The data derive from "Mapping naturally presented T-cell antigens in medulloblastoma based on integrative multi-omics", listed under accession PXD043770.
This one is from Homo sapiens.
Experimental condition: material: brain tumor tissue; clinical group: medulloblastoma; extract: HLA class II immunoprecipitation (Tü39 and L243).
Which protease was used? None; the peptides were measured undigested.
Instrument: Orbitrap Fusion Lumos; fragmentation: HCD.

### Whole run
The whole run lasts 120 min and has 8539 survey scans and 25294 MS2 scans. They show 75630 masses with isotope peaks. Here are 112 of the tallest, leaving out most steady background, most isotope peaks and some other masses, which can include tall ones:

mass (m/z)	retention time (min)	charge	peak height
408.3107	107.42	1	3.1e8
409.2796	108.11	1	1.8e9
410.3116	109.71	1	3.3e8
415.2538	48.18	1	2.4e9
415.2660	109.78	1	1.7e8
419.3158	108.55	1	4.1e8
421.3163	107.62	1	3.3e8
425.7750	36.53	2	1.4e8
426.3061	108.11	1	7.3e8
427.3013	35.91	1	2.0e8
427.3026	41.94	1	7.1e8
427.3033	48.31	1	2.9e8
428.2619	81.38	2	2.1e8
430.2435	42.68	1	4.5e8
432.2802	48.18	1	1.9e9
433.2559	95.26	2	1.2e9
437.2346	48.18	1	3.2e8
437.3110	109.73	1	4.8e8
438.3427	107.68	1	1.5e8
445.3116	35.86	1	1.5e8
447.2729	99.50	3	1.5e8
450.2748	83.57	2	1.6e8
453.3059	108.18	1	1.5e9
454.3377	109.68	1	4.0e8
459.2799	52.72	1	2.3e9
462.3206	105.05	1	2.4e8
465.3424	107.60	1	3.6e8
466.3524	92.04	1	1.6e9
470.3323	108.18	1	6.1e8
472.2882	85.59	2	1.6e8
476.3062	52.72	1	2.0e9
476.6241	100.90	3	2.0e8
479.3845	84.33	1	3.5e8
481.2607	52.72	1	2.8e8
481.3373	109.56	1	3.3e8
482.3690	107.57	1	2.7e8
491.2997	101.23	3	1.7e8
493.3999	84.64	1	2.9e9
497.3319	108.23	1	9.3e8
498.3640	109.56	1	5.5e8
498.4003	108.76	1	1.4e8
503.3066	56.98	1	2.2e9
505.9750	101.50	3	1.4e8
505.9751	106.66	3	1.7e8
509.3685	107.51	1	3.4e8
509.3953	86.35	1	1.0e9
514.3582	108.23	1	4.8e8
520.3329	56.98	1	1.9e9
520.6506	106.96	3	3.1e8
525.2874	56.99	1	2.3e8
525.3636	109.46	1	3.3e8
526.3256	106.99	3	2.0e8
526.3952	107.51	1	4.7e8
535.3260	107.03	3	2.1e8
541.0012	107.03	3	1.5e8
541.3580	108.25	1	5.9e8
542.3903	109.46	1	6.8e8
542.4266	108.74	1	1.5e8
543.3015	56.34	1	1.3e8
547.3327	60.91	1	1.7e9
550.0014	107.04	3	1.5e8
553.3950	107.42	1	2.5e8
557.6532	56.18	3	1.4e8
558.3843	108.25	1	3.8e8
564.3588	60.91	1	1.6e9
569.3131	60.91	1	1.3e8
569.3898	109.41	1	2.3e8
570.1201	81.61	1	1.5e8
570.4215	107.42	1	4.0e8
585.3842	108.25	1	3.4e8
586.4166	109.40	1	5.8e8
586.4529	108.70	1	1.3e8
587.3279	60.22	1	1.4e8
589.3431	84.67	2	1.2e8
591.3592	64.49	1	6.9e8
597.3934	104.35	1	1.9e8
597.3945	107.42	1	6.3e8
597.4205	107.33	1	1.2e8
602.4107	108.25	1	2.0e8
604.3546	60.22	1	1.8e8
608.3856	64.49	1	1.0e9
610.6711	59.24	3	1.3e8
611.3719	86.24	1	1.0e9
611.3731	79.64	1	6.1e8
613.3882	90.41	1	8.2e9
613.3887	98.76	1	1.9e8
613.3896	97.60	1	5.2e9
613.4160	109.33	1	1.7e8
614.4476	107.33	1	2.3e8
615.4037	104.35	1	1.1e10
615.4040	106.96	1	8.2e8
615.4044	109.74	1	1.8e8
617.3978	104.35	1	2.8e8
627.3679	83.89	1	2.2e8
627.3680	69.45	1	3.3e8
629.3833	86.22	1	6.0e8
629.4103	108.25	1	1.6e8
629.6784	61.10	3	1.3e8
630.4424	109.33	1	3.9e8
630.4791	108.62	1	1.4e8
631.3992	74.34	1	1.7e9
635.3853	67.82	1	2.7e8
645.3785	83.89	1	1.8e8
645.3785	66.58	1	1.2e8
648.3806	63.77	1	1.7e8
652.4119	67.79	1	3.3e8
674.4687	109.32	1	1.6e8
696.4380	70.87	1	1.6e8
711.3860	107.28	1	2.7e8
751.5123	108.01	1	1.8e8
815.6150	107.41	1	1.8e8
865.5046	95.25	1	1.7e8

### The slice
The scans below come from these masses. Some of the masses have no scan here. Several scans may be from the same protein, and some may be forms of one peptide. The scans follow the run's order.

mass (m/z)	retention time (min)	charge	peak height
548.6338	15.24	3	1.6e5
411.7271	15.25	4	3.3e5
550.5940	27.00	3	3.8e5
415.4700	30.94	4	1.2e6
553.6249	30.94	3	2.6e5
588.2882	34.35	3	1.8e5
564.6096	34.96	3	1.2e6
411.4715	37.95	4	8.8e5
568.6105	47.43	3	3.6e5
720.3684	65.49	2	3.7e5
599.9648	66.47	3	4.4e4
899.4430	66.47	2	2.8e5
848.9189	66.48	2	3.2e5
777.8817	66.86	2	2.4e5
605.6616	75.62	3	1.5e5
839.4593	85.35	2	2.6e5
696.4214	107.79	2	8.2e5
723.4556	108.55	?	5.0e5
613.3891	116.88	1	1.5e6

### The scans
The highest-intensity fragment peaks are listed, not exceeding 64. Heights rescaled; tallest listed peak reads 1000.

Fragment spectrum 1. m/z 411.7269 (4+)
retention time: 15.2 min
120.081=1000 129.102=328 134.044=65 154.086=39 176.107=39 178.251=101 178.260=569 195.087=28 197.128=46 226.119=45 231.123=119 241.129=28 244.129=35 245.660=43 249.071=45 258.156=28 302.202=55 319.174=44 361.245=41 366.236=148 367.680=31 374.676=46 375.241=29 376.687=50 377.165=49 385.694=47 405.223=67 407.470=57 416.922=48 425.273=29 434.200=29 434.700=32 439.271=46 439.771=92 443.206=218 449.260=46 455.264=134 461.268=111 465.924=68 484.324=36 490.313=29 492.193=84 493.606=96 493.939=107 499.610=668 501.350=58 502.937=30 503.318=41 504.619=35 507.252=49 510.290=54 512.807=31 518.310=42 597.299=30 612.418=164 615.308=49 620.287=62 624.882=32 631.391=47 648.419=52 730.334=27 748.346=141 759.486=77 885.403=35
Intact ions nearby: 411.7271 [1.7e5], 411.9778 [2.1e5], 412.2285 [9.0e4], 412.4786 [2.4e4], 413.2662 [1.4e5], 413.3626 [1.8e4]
Matches: {"FTRILKHGAKDKDD": "99%"}
From: Myosin regulatory light chain 12A (MYL12A, P19105) (or a close relative)
Fragment annotation: [(120.081, "F immonium"), (134.044, "y1"), (195.087, "internal-HG"), (244.129, "internal-KD"), (249.071, "y2"), (258.156, "internal-TR"), (374.676, "y7 2+"), (377.165, "y3"), (405.223, "b3"), (407.470, "precursor-NH3 4+"), (434.200, "y8-H2O 2+"), (434.700, "y8-H2O 2+ isotope"), (439.771, "b7-H2O 2+"), (443.206, "y8 2+"), (465.924, "y12 3+"), (484.324, "internal-TRIL"), (490.313, "a4"), (492.193, "y4"), (499.610, "y13 3+"), (507.252, "y9 2+"), (512.807, "b9 2+"), (518.310, "b4"), (620.287, "y5"), (631.391, "b5"), (730.334, "y7-H2O"), (748.346, "y7"), (759.486, "b6"), (885.403, "y8")]

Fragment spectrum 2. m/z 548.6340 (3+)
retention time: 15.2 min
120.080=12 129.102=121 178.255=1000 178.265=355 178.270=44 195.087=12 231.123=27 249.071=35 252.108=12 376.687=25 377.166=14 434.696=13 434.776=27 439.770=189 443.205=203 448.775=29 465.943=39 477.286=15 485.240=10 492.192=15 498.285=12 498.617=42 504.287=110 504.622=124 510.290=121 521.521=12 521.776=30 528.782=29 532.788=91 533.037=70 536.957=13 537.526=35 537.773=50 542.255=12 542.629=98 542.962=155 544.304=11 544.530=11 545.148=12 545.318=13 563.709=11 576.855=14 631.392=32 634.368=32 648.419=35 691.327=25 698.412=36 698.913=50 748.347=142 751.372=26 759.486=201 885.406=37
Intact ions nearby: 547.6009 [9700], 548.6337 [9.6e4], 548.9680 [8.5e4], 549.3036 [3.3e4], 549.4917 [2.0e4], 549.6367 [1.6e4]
Same neutral mass as scan 1, at another charge and at about the same time. Recurring here: that scan's b5, b6, y2, y3, y4, y7, y8 and y8 2+.
Matches: {"FTRILKHGAKDKDD": "99%"}
From: Myosin regulatory light chain 12A (MYL12A, P19105) (or a close relative)
Fragment annotation: [(120.080, "F immonium"), (249.071, "y2"), (377.166, "y3"), (434.696, "y8-NH3 2+"), (439.770, "b7-H2O 2+"), (443.205, "y8 2+"), (448.775, "b7 2+"), (477.286, "b8 2+"), (492.192, "y4"), (504.287, "b9-NH3 2+"), (542.629, "precursor-H2O 3+"), (542.962, "precursor-NH3 3+"), (576.855, "b10 2+"), (631.392, "b5"), (634.368, "b11 2+"), (691.327, "y6"), (698.412, "b12 2+"), (698.913, "b12 2+ isotope"), (748.347, "y7"), (759.486, "b6"), (885.406, "y8")]

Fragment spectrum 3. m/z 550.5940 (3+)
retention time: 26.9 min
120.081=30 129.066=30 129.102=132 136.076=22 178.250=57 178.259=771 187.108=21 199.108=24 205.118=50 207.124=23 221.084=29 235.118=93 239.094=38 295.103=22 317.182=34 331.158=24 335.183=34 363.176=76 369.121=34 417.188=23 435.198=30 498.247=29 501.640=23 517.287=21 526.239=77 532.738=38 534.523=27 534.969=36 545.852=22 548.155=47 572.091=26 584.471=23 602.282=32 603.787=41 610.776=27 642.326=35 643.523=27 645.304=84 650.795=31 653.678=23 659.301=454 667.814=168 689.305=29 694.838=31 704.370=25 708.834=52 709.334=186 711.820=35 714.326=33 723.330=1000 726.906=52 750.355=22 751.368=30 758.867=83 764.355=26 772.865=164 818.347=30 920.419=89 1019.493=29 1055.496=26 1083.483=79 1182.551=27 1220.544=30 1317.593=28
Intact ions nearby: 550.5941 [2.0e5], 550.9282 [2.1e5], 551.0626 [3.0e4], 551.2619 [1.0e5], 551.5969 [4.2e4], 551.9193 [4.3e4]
Matches: {"GAPHYYEQTRGGQVS": "99%"}
From: Integrin alpha-M (ITGAM, P11215) (or a close relative)
Fragment annotation: [(129.066, "b2"), (136.076, "Y immonium"), (187.108, "y2-H2O"), (205.118, "y2"), (207.124, "internal-PH-CO"), (235.118, "internal-PH"), (335.183, "a4"), (363.176, "b4"), (498.247, "a5"), (526.239, "b5"), (602.282, "b10 2+"), (650.795, "b12-NH3 2+"), (659.301, "b12 2+"), (689.305, "b6"), (704.370, "y7"), (714.326, "b13-H2O 2+"), (723.330, "b13 2+"), (764.355, "b14-NH3 2+"), (772.865, "b14 2+"), (818.347, "b7"), (1317.593, "b12")]

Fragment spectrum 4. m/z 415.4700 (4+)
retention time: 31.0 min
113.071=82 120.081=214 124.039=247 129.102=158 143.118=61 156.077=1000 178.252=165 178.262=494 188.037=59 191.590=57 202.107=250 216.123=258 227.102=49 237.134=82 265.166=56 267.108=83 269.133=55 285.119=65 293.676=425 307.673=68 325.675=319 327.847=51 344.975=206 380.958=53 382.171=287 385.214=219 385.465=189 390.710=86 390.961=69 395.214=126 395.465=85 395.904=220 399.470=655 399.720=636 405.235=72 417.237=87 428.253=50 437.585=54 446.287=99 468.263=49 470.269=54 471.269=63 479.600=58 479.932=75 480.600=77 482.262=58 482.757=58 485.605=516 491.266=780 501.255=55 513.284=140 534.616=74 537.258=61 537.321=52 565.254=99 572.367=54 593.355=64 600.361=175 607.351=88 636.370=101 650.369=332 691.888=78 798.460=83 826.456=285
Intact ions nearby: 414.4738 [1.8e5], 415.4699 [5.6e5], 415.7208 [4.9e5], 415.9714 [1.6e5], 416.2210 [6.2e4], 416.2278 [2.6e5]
Matches: {"GM(ox)GRFIPRKAFPEH": "99%"}
From: Dihydropyrimidinase-related protein 1 (CRMP1, Q14194)
Fragment annotation: [(120.081, "F immonium"), (156.077, "y1"), (191.590, "y3 2+"), (267.108, "y2-H2O"), (285.119, "y2"), (327.847, "y8 3+"), (382.171, "y3"), (399.470, "precursor-CH4SO 4+"), (399.720, "precursor-CH4SO 4+ isotope"), (482.262, "y8-H2O 2+"), (482.757, "y8-NH3 2+"), (485.605, "y12 3+"), (491.266, "y8 2+"), (501.255, "b5-CH4SO"), (534.616, "y13 3+"), (537.258, "a5"), (565.254, "b5"), (600.361, "internal-PRKAF")]

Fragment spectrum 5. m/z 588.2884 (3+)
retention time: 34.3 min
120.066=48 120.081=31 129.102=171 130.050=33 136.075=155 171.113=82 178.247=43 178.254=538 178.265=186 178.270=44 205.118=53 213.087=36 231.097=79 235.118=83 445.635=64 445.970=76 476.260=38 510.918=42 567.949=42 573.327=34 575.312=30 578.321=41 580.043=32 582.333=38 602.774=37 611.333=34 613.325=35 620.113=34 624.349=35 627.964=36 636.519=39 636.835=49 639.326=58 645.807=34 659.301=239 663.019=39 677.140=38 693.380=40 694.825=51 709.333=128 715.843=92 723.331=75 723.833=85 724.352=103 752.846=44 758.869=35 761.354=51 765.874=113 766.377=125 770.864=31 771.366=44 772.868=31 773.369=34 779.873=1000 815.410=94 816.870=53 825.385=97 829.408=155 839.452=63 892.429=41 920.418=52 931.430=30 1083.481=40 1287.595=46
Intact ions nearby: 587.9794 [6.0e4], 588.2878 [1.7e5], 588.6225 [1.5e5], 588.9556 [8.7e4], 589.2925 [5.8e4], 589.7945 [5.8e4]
Compared with scan 3, the neutral mass is about 113.08 Da heavier. Recurring here: scan 3's y2. Shifted by that mass, divided by the ion's charge: scan 3's b4 to 476.260 (b5 here), b5 to 639.326 (b6 here), b7 to 931.430 (b8 here), b12 2+ to 715.843 (b13 2+ here), b13 2+ to 779.873 (b14 2+ here).
Matches: {"IGAPHYYEQTRGGQVS": "99%"}
From: Integrin alpha-M (ITGAM, P11215) (or a close relative)
Fragment annotation: [(136.075, "Y immonium"), (171.113, "b2"), (205.118, "y2"), (476.260, "b5"), (611.333, "a6"), (639.326, "b6"), (715.843, "b13 2+"), (752.846, "y13-NH3 2+"), (761.354, "y13 2+"), (770.864, "b14-H2O 2+"), (771.366, "b14-NH3 2+"), (779.873, "b14 2+"), (816.870, "y15-NH3 2+"), (825.385, "y15 2+"), (829.408, "b15 2+"), (931.430, "b8"), (1287.595, "y11")]

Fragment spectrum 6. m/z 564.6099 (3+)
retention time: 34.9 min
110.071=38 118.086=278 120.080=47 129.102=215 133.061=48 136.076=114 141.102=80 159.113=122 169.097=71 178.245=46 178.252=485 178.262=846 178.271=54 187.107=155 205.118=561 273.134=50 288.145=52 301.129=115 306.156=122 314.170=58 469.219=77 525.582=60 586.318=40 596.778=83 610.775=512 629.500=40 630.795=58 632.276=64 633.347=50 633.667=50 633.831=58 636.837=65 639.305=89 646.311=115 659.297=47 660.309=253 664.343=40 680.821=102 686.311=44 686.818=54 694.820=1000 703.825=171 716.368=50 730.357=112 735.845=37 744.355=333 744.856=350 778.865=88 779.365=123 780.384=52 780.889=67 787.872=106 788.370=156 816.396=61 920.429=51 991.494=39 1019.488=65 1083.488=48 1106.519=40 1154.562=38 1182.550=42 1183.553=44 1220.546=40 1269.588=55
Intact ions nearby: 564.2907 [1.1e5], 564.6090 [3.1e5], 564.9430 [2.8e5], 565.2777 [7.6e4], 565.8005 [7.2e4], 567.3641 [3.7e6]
Matches: {"APHYYEQTRGGQVSV": "99%"}
From: Integrin alpha-M (ITGAM, P11215) (or a close relative)
Fragment annotation: [(110.071, "H immonium"), (118.086, "y1"), (136.076, "Y immonium"), (141.102, "a2"), (169.097, "b2"), (187.107, "y2-H2O"), (205.118, "y2"), (288.145, "b3-H2O"), (306.156, "b3"), (469.219, "b4"), (630.795, "b11 2+"), (632.276, "b5"), (686.311, "b12-NH3 2+"), (686.818, "b12-NH3 2+ isotope"), (694.820, "b12 2+"), (735.845, "b13-NH3 2+"), (744.355, "b13 2+"), (744.856, "b13 2+ isotope"), (778.865, "b14-H2O 2+"), (779.365, "b14-H2O 2+ isotope"), (787.872, "b14 2+"), (788.370, "b14 2+ isotope")]

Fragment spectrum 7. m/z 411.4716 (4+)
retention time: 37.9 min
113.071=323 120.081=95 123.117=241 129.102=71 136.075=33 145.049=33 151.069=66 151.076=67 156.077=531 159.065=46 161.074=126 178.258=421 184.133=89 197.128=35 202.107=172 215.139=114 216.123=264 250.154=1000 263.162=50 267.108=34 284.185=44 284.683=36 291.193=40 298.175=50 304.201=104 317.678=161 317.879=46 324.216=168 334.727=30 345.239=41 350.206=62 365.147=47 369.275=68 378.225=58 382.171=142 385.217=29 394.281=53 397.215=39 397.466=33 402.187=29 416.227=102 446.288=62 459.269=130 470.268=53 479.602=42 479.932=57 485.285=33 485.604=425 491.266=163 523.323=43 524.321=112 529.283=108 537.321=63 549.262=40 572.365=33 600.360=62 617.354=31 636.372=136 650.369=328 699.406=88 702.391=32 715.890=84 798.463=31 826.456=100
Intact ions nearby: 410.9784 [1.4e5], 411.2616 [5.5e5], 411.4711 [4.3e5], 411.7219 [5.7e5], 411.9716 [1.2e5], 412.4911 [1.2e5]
Compared with scan 4, this peptide measures about 15.99 Da lighter. Shared peaks include that scan's y1, y3, y8 2+ and y12 3+. Moved by the same mass, divided by the ion's charge: that scan's b5 to 549.262, y13 3+ to 529.283.
Matches: {"GMGRFIPRKAFPEH": "99%"}
From: Dihydropyrimidinase-related protein 1 (CRMP1, Q14194)
Fragment annotation: [(120.081, "F immonium"), (156.077, "y1"), (161.074, "a2"), (267.108, "y2-H2O"), (382.171, "y3"), (397.215, "y13 4+"), (397.466, "y13 4+ isotope"), (402.187, "b4"), (485.604, "y12 3+"), (491.266, "y8 2+"), (529.283, "y13 3+"), (549.262, "b5"), (600.360, "internal-PRKAF")]

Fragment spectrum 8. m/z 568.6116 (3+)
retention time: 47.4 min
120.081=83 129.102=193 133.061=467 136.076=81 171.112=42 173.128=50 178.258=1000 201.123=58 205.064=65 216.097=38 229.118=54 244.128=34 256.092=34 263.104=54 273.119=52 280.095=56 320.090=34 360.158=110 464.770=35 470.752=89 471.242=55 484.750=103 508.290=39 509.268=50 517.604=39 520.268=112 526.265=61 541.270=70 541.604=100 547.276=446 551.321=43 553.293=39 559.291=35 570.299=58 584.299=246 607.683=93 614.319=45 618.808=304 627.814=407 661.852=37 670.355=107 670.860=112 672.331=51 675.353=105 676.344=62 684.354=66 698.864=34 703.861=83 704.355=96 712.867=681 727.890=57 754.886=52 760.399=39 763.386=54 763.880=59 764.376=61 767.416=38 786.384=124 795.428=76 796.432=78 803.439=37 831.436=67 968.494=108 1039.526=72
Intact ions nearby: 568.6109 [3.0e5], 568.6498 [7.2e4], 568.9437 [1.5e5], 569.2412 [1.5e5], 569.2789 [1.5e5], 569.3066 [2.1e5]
Matches: {"LDVFREAHAQSIGM(ox)N": "99%"}
From: DNA replication licensing factor MCM3 (MCM3, P25205)
Fragment annotation: [(120.081, "F immonium"), (133.061, "y1"), (171.112, "internal-IG"), (201.123, "a2"), (205.064, "internal-GM(ox)"), (216.097, "y2-CH4SO"), (229.118, "b2"), (273.119, "y3-CH4SO"), (280.095, "y2"), (320.090, "y3-NH3"), (484.750, "b8 2+"), (520.268, "b9 2+"), (547.276, "precursor-CH4SO 3+"), (584.299, "b10 2+"), (618.808, "b11-H2O 2+"), (627.814, "b11 2+"), (672.331, "y7-CH4SO"), (675.353, "b12-H2O 2+"), (684.354, "b12 2+"), (703.861, "b13-H2O 2+"), (704.355, "b13-NH3 2+"), (712.867, "b13 2+"), (760.399, "b6"), (786.384, "b14 2+"), (803.439, "a7"), (831.436, "b7"), (968.494, "b8"), (1039.526, "b9")]

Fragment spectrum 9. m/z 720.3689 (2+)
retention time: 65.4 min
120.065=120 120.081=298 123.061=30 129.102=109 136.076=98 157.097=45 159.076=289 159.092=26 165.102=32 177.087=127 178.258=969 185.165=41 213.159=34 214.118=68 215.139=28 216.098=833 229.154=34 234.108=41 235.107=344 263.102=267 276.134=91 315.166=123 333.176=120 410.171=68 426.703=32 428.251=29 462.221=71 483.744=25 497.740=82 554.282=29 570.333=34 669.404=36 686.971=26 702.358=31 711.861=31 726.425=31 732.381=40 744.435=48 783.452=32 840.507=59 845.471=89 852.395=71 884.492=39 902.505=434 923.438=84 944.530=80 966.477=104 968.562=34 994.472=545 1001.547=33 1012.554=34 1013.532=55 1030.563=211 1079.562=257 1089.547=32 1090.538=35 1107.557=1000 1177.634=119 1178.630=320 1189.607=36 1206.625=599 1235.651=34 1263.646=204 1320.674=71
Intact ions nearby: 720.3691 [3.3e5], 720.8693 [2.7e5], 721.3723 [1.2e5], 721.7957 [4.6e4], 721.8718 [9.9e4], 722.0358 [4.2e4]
Matches: {"DFFQGTRAALVGGT": "99%"}
From: Dihydropyrimidinase-related protein 1 (CRMP1, Q14194)
Fragment annotation: [(120.065, "y1"), (120.081, "F immonium"), (129.102, "internal-VG-CO"), (157.097, "internal-VG"), (159.076, "y2-H2O"), (177.087, "y2"), (185.165, "internal-LV-CO"), (213.159, "internal-LV"), (214.118, "internal-VGG"), (216.098, "y3-H2O"), (234.108, "y3"), (235.107, "a2"), (263.102, "b2"), (276.134, "internal-FQ"), (315.166, "y4-H2O"), (333.176, "y4"), (410.171, "b3"), (426.703, "b7 2+"), (428.251, "y5-H2O"), (462.221, "b8 2+"), (497.740, "b9 2+"), (554.282, "b10 2+"), (726.425, "y8-H2O"), (744.435, "y8"), (852.395, "b7"), (884.492, "y10-H2O"), (902.505, "y10"), (923.438, "b8"), (966.477, "a9"), (994.472, "b9"), (1012.554, "y11-H2O"), (1013.532, "y11-NH3"), (1030.563, "y11"), (1079.562, "a10"), (1089.547, "b10-H2O"), (1090.538, "b10-NH3"), (1107.557, "b10"), (1177.634, "y12"), (1178.630, "a11"), (1189.607, "b11-NH3"), (1206.625, "b11"), (1235.651, "a12"), (1263.646, "b12"), (1320.674, "b13")]

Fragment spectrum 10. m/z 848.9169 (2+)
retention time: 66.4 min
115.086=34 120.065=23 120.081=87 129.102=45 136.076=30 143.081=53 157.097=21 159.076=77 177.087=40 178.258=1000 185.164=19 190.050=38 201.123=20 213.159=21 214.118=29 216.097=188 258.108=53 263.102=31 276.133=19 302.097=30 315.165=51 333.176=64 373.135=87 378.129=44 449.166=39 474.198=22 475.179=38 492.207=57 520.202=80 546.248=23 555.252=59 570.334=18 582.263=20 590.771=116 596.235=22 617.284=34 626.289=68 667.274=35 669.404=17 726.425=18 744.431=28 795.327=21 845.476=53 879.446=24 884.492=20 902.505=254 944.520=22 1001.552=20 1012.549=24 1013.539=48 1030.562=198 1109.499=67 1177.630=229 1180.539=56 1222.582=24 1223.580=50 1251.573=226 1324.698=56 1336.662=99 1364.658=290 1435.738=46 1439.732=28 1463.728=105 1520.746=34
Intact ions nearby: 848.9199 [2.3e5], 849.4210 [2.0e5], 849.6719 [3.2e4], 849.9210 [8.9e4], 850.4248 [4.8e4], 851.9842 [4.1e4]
Relative to scan 9, the neutral mass is about 257.10 Da heavier. Recurring here: scan 9's y1, y2, y4, y8, y10, y11 and y12. Shifted by that mass, divided by the ion's charge: that scan's b2 to 520.202 (b5 here), b3 to 667.274 (b6 here), b7 to 1109.499 (b10 here), b7 2+ to 555.252 (b10 2+ here), b8 to 1180.539 (b11 here).
Matches: {"AADDFFQGTRAALVGGT": "99%"}
From: Dihydropyrimidinase-related protein 1 (CRMP1, Q14194)
Fragment annotation: [(115.086, "a2"), (120.065, "y1"), (120.081, "F immonium"), (129.102, "internal-VG-CO"), (143.081, "b2"), (157.097, "internal-VG"), (159.076, "y2-H2O"), (177.087, "y2"), (185.164, "internal-LV-CO"), (213.159, "internal-LV"), (214.118, "internal-VGG"), (216.097, "y3-H2O"), (258.108, "b3"), (263.102, "internal-DF"), (276.133, "internal-FQ"), (302.097, "internal-ADD"), (315.165, "y4-H2O"), (333.176, "y4"), (373.135, "b4"), (378.129, "internal-DDF"), (449.166, "internal-ADDF"), (492.207, "a5"), (520.202, "b5"), (546.248, "b10-H2O 2+"), (555.252, "b10 2+"), (582.263, "b11-NH3 2+"), (590.771, "b11 2+"), (617.284, "b12-H2O 2+"), (626.289, "b12 2+"), (667.274, "b6"), (726.425, "y8-H2O"), (744.431, "y8"), (795.327, "b7"), (845.476, "y9"), (884.492, "y10-H2O"), (902.505, "y10"), (1012.549, "y11-H2O"), (1013.539, "y11-NH3"), (1030.562, "y11"), (1109.499, "b10"), (1177.630, "y12"), (1180.539, "b11"), (1223.580, "a12"), (1251.573, "b12"), (1324.698, "y13"), (1336.662, "a13"), (1364.658, "b13"), (1435.738, "a14"), (1439.732, "y14"), (1463.728, "b14"), (1520.746, "b15")]

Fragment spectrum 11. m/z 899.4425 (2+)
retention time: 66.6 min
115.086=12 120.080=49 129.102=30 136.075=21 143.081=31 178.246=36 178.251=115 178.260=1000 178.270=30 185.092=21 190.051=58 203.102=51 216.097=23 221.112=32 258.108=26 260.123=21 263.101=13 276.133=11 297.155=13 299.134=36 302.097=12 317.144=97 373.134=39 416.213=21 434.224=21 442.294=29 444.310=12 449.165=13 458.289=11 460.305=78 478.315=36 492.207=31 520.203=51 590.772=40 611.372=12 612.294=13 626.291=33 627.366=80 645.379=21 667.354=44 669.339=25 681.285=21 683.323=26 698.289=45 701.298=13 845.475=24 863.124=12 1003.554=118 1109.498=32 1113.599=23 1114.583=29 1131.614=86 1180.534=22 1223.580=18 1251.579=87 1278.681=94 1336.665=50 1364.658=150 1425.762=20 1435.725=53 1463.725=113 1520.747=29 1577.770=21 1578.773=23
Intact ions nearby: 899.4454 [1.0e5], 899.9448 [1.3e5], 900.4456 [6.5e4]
Relative to scan 10, this peptide measures about 101.05 Da heavier. Shared peaks include that scan's b10, b11, b11 2+, b12, b12 2+, b13, b14 and b15. Moved by the same mass: that scan's y1 to 221.112 (y2 here), y4 to 434.224 (y5 here), y8 to 845.475 (y9 here), y10 to 1003.554 (y11 here), y11 to 1131.614 (y12 here).
Matches: {"AADDFFQGTRAALVGGTT": "99%"}
From: Dihydropyrimidinase-related protein 1 (CRMP1, Q14194)
Fragment annotation: [(115.086, "a2"), (120.080, "F immonium"), (143.081, "b2"), (203.102, "y2-H2O"), (216.097, "internal-GGT"), (221.112, "y2"), (258.108, "b3"), (260.123, "y3-H2O"), (302.097, "internal-ADD"), (317.144, "y4-H2O"), (373.134, "b4"), (416.213, "y5-H2O"), (434.224, "y5"), (449.165, "internal-ADDF"), (492.207, "a5"), (520.203, "b5"), (590.772, "b11 2+"), (626.291, "b12 2+"), (845.475, "y9"), (1003.554, "y11"), (1109.498, "b10"), (1113.599, "y12-H2O"), (1114.583, "y12-NH3"), (1131.614, "y12"), (1180.534, "b11"), (1223.580, "a12"), (1251.579, "b12"), (1278.681, "y13"), (1336.665, "a13"), (1364.658, "b13"), (1435.725, "a14"), (1463.725, "b14"), (1520.747, "b15"), (1577.770, "b16"), (1578.773, "b16 isotope")]

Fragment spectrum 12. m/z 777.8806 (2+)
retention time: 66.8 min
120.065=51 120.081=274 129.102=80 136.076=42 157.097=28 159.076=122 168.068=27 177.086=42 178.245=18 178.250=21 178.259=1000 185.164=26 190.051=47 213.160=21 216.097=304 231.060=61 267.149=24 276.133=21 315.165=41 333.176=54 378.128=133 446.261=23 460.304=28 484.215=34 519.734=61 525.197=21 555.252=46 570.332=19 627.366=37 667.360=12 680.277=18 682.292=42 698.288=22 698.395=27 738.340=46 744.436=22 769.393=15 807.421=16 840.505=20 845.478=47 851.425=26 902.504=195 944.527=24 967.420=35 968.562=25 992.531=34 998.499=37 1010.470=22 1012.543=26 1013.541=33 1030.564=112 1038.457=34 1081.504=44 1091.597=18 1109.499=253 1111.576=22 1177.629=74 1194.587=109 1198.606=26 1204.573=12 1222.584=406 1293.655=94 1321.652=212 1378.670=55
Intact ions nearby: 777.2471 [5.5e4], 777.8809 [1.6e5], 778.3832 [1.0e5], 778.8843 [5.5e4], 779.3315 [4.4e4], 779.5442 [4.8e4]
Relative to scan 9, the neutral mass is about 115.02 Da heavier. Shared peaks include scan 9's y1, y2, y4, y8, y10, y11 and y12. Shifted by that mass, divided by the ion's charge: that scan's b2 to 378.128 (b3 here), b3 to 525.197 (b4 here), b7 to 967.420 (b8 here), b7 2+ to 484.215 (b8 2+ here), b8 to 1038.457 (b9 here).
Matches: {"DDFFQGTRAALVGGT": "99%"}
From: Dihydropyrimidinase-related protein 1 (CRMP1, Q14194)
Fragment annotation: [(120.065, "y1"), (120.081, "F immonium"), (129.102, "internal-VG-CO"), (157.097, "internal-VG"), (159.076, "y2-H2O"), (177.086, "y2"), (185.164, "internal-LV-CO"), (213.160, "internal-LV"), (216.097, "y3-H2O"), (231.060, "b2"), (276.133, "internal-FQ"), (315.165, "y4-H2O"), (333.176, "y4"), (378.128, "b3"), (446.261, "y5"), (484.215, "b8 2+"), (519.734, "b9 2+"), (525.197, "b4"), (555.252, "b10 2+"), (744.436, "y8"), (845.478, "y9"), (902.504, "y10"), (967.420, "b8"), (1010.470, "a9"), (1012.543, "y11-H2O"), (1013.541, "y11-NH3"), (1030.564, "y11"), (1038.457, "b9"), (1081.504, "a10"), (1109.499, "b10"), (1177.629, "y12"), (1194.587, "a11"), (1204.573, "b11-H2O"), (1222.584, "b11"), (1293.655, "a12"), (1321.652, "b12"), (1378.670, "b13")]

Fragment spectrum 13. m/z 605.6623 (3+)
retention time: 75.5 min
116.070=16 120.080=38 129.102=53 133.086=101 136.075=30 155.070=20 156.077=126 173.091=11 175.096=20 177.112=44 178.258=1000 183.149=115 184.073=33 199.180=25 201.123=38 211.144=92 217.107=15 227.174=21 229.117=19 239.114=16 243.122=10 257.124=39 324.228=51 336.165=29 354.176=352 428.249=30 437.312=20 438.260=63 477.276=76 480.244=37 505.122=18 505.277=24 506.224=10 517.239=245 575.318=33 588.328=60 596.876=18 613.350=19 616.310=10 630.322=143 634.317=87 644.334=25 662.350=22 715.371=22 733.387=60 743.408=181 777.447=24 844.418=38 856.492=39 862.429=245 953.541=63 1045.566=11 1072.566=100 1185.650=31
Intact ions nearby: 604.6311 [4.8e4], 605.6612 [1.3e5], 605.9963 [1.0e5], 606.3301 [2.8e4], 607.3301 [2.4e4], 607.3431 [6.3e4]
Matches: {"DLKAFSAEPLLIYPTH": "99%"}
From: Procollagen galactosyltransferase 2 (COLGALT2, Q8IYK4)
Fragment annotation: [(120.080, "F immonium"), (136.075, "Y immonium"), (156.077, "y1"), (183.149, "internal-PL-CO"), (199.180, "internal-LL-CO"), (201.123, "a2"), (211.144, "internal-PL"), (227.174, "internal-LL"), (229.117, "b2"), (239.114, "y2-H2O"), (257.124, "y2"), (324.228, "internal-PLL"), (336.165, "y3-H2O"), (354.176, "y3"), (428.249, "b4"), (437.312, "internal-PLLI"), (477.276, "y8 2+"), (480.244, "b9 2+"), (517.239, "y4"), (575.318, "b5"), (630.322, "y5"), (644.334, "b6-H2O"), (662.350, "b6"), (715.371, "b7-H2O"), (733.387, "b7"), (743.408, "y6"), (844.418, "b8-H2O"), (856.492, "y7"), (862.429, "b8"), (953.541, "y8"), (1072.566, "b10"), (1185.650, "b11")]

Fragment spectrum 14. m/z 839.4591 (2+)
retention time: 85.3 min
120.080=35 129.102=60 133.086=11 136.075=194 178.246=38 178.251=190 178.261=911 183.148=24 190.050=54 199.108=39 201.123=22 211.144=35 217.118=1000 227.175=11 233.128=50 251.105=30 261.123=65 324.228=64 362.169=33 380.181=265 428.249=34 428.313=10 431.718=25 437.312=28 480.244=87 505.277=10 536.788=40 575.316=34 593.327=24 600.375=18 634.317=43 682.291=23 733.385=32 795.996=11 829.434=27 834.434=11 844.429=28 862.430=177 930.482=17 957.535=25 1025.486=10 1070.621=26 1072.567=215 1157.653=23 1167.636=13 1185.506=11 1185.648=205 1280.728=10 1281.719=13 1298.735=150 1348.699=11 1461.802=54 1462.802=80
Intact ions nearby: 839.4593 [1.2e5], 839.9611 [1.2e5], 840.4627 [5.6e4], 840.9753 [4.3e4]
Compared with scan 13, the neutral mass is about 137.06 Da lighter. Shared peaks include scan 13's b4, b5, b7, b8, b9 2+, b10 and b11. Shifted by that mass: that scan's y3 to 217.118 (y2 here), y4 to 380.181 (y3 here).
Matches: {"DLKAFSAEPLLIYPT": "99%"}
From: Procollagen galactosyltransferase 2 (COLGALT2, Q8IYK4)
Fragment annotation: [(120.080, "F immonium"), (136.075, "Y immonium"), (183.148, "internal-PL-CO"), (199.108, "y2-H2O"), (201.123, "a2"), (211.144, "internal-PL"), (217.118, "y2"), (227.175, "internal-LL"), (233.128, "internal-YP-CO"), (261.123, "internal-YP"), (324.228, "internal-PLL"), (362.169, "y3-H2O"), (380.181, "y3"), (428.249, "b4"), (431.718, "b8 2+"), (437.312, "internal-PLLI"), (480.244, "b9 2+"), (536.788, "b10 2+"), (575.316, "b5"), (593.327, "b11 2+"), (600.375, "internal-PLLIY"), (733.385, "b7"), (834.434, "a8"), (862.430, "b8"), (1072.567, "b10"), (1157.653, "a11"), (1167.636, "b11-H2O"), (1185.648, "b11"), (1280.728, "b12-H2O"), (1298.735, "b12"), (1461.802, "b13"), (1462.802, "b13 isotope")]

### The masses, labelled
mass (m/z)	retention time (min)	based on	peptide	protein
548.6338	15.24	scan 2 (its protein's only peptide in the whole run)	FTRILKHGAKDKDD	MYL12A (or a close relative) (rests on one peptide)
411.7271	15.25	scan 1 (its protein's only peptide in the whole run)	FTRILKHGAKDKDD	MYL12A (or a close relative) (rests on one peptide)
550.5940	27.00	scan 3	GAPHYYEQTRGGQVS	ITGAM (or a close relative)
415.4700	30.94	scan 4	GM(ox)GRFIPRKAFPEH	CRMP1
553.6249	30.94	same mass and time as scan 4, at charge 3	GM(ox)GRFIPRKAFPEH	CRMP1
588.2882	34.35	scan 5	IGAPHYYEQTRGGQVS	ITGAM (or a close relative)
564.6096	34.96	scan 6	APHYYEQTRGGQVSV	ITGAM (or a close relative)
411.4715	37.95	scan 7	GMGRFIPRKAFPEH	CRMP1
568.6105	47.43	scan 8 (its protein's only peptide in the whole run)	LDVFREAHAQSIGM(ox)N	MCM3 (rests on one peptide)
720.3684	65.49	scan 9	DFFQGTRAALVGGT	CRMP1
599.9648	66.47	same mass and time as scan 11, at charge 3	AADDFFQGTRAALVGGTT	CRMP1
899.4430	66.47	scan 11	AADDFFQGTRAALVGGTT	CRMP1
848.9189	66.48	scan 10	AADDFFQGTRAALVGGT	CRMP1
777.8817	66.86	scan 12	DDFFQGTRAALVGGT	CRMP1
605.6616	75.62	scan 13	DLKAFSAEPLLIYPTH	COLGALT2
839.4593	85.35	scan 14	DLKAFSAEPLLIYPT	COLGALT2
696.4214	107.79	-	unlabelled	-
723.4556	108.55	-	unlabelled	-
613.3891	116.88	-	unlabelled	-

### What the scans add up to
- Scans 3, 5 and 6: 3 peptides of Integrin alpha-M (ITGAM, P11215). These scans cover residues 477-493 of its 1152 residues. Each could also come from a close relative.
- Scans 4, 7, 9, 10, 11 and 12: 5 peptides of Dihydropyrimidinase-related protein 1 (CRMP1, Q14194). These scans cover residues 85-102 and 464-477 of its 572 residues.
- Scans 13 and 14: 2 peptides of Procollagen galactosyltransferase 2 (COLGALT2, Q8IYK4). These scans cover residues 546-561 of its 626 residues.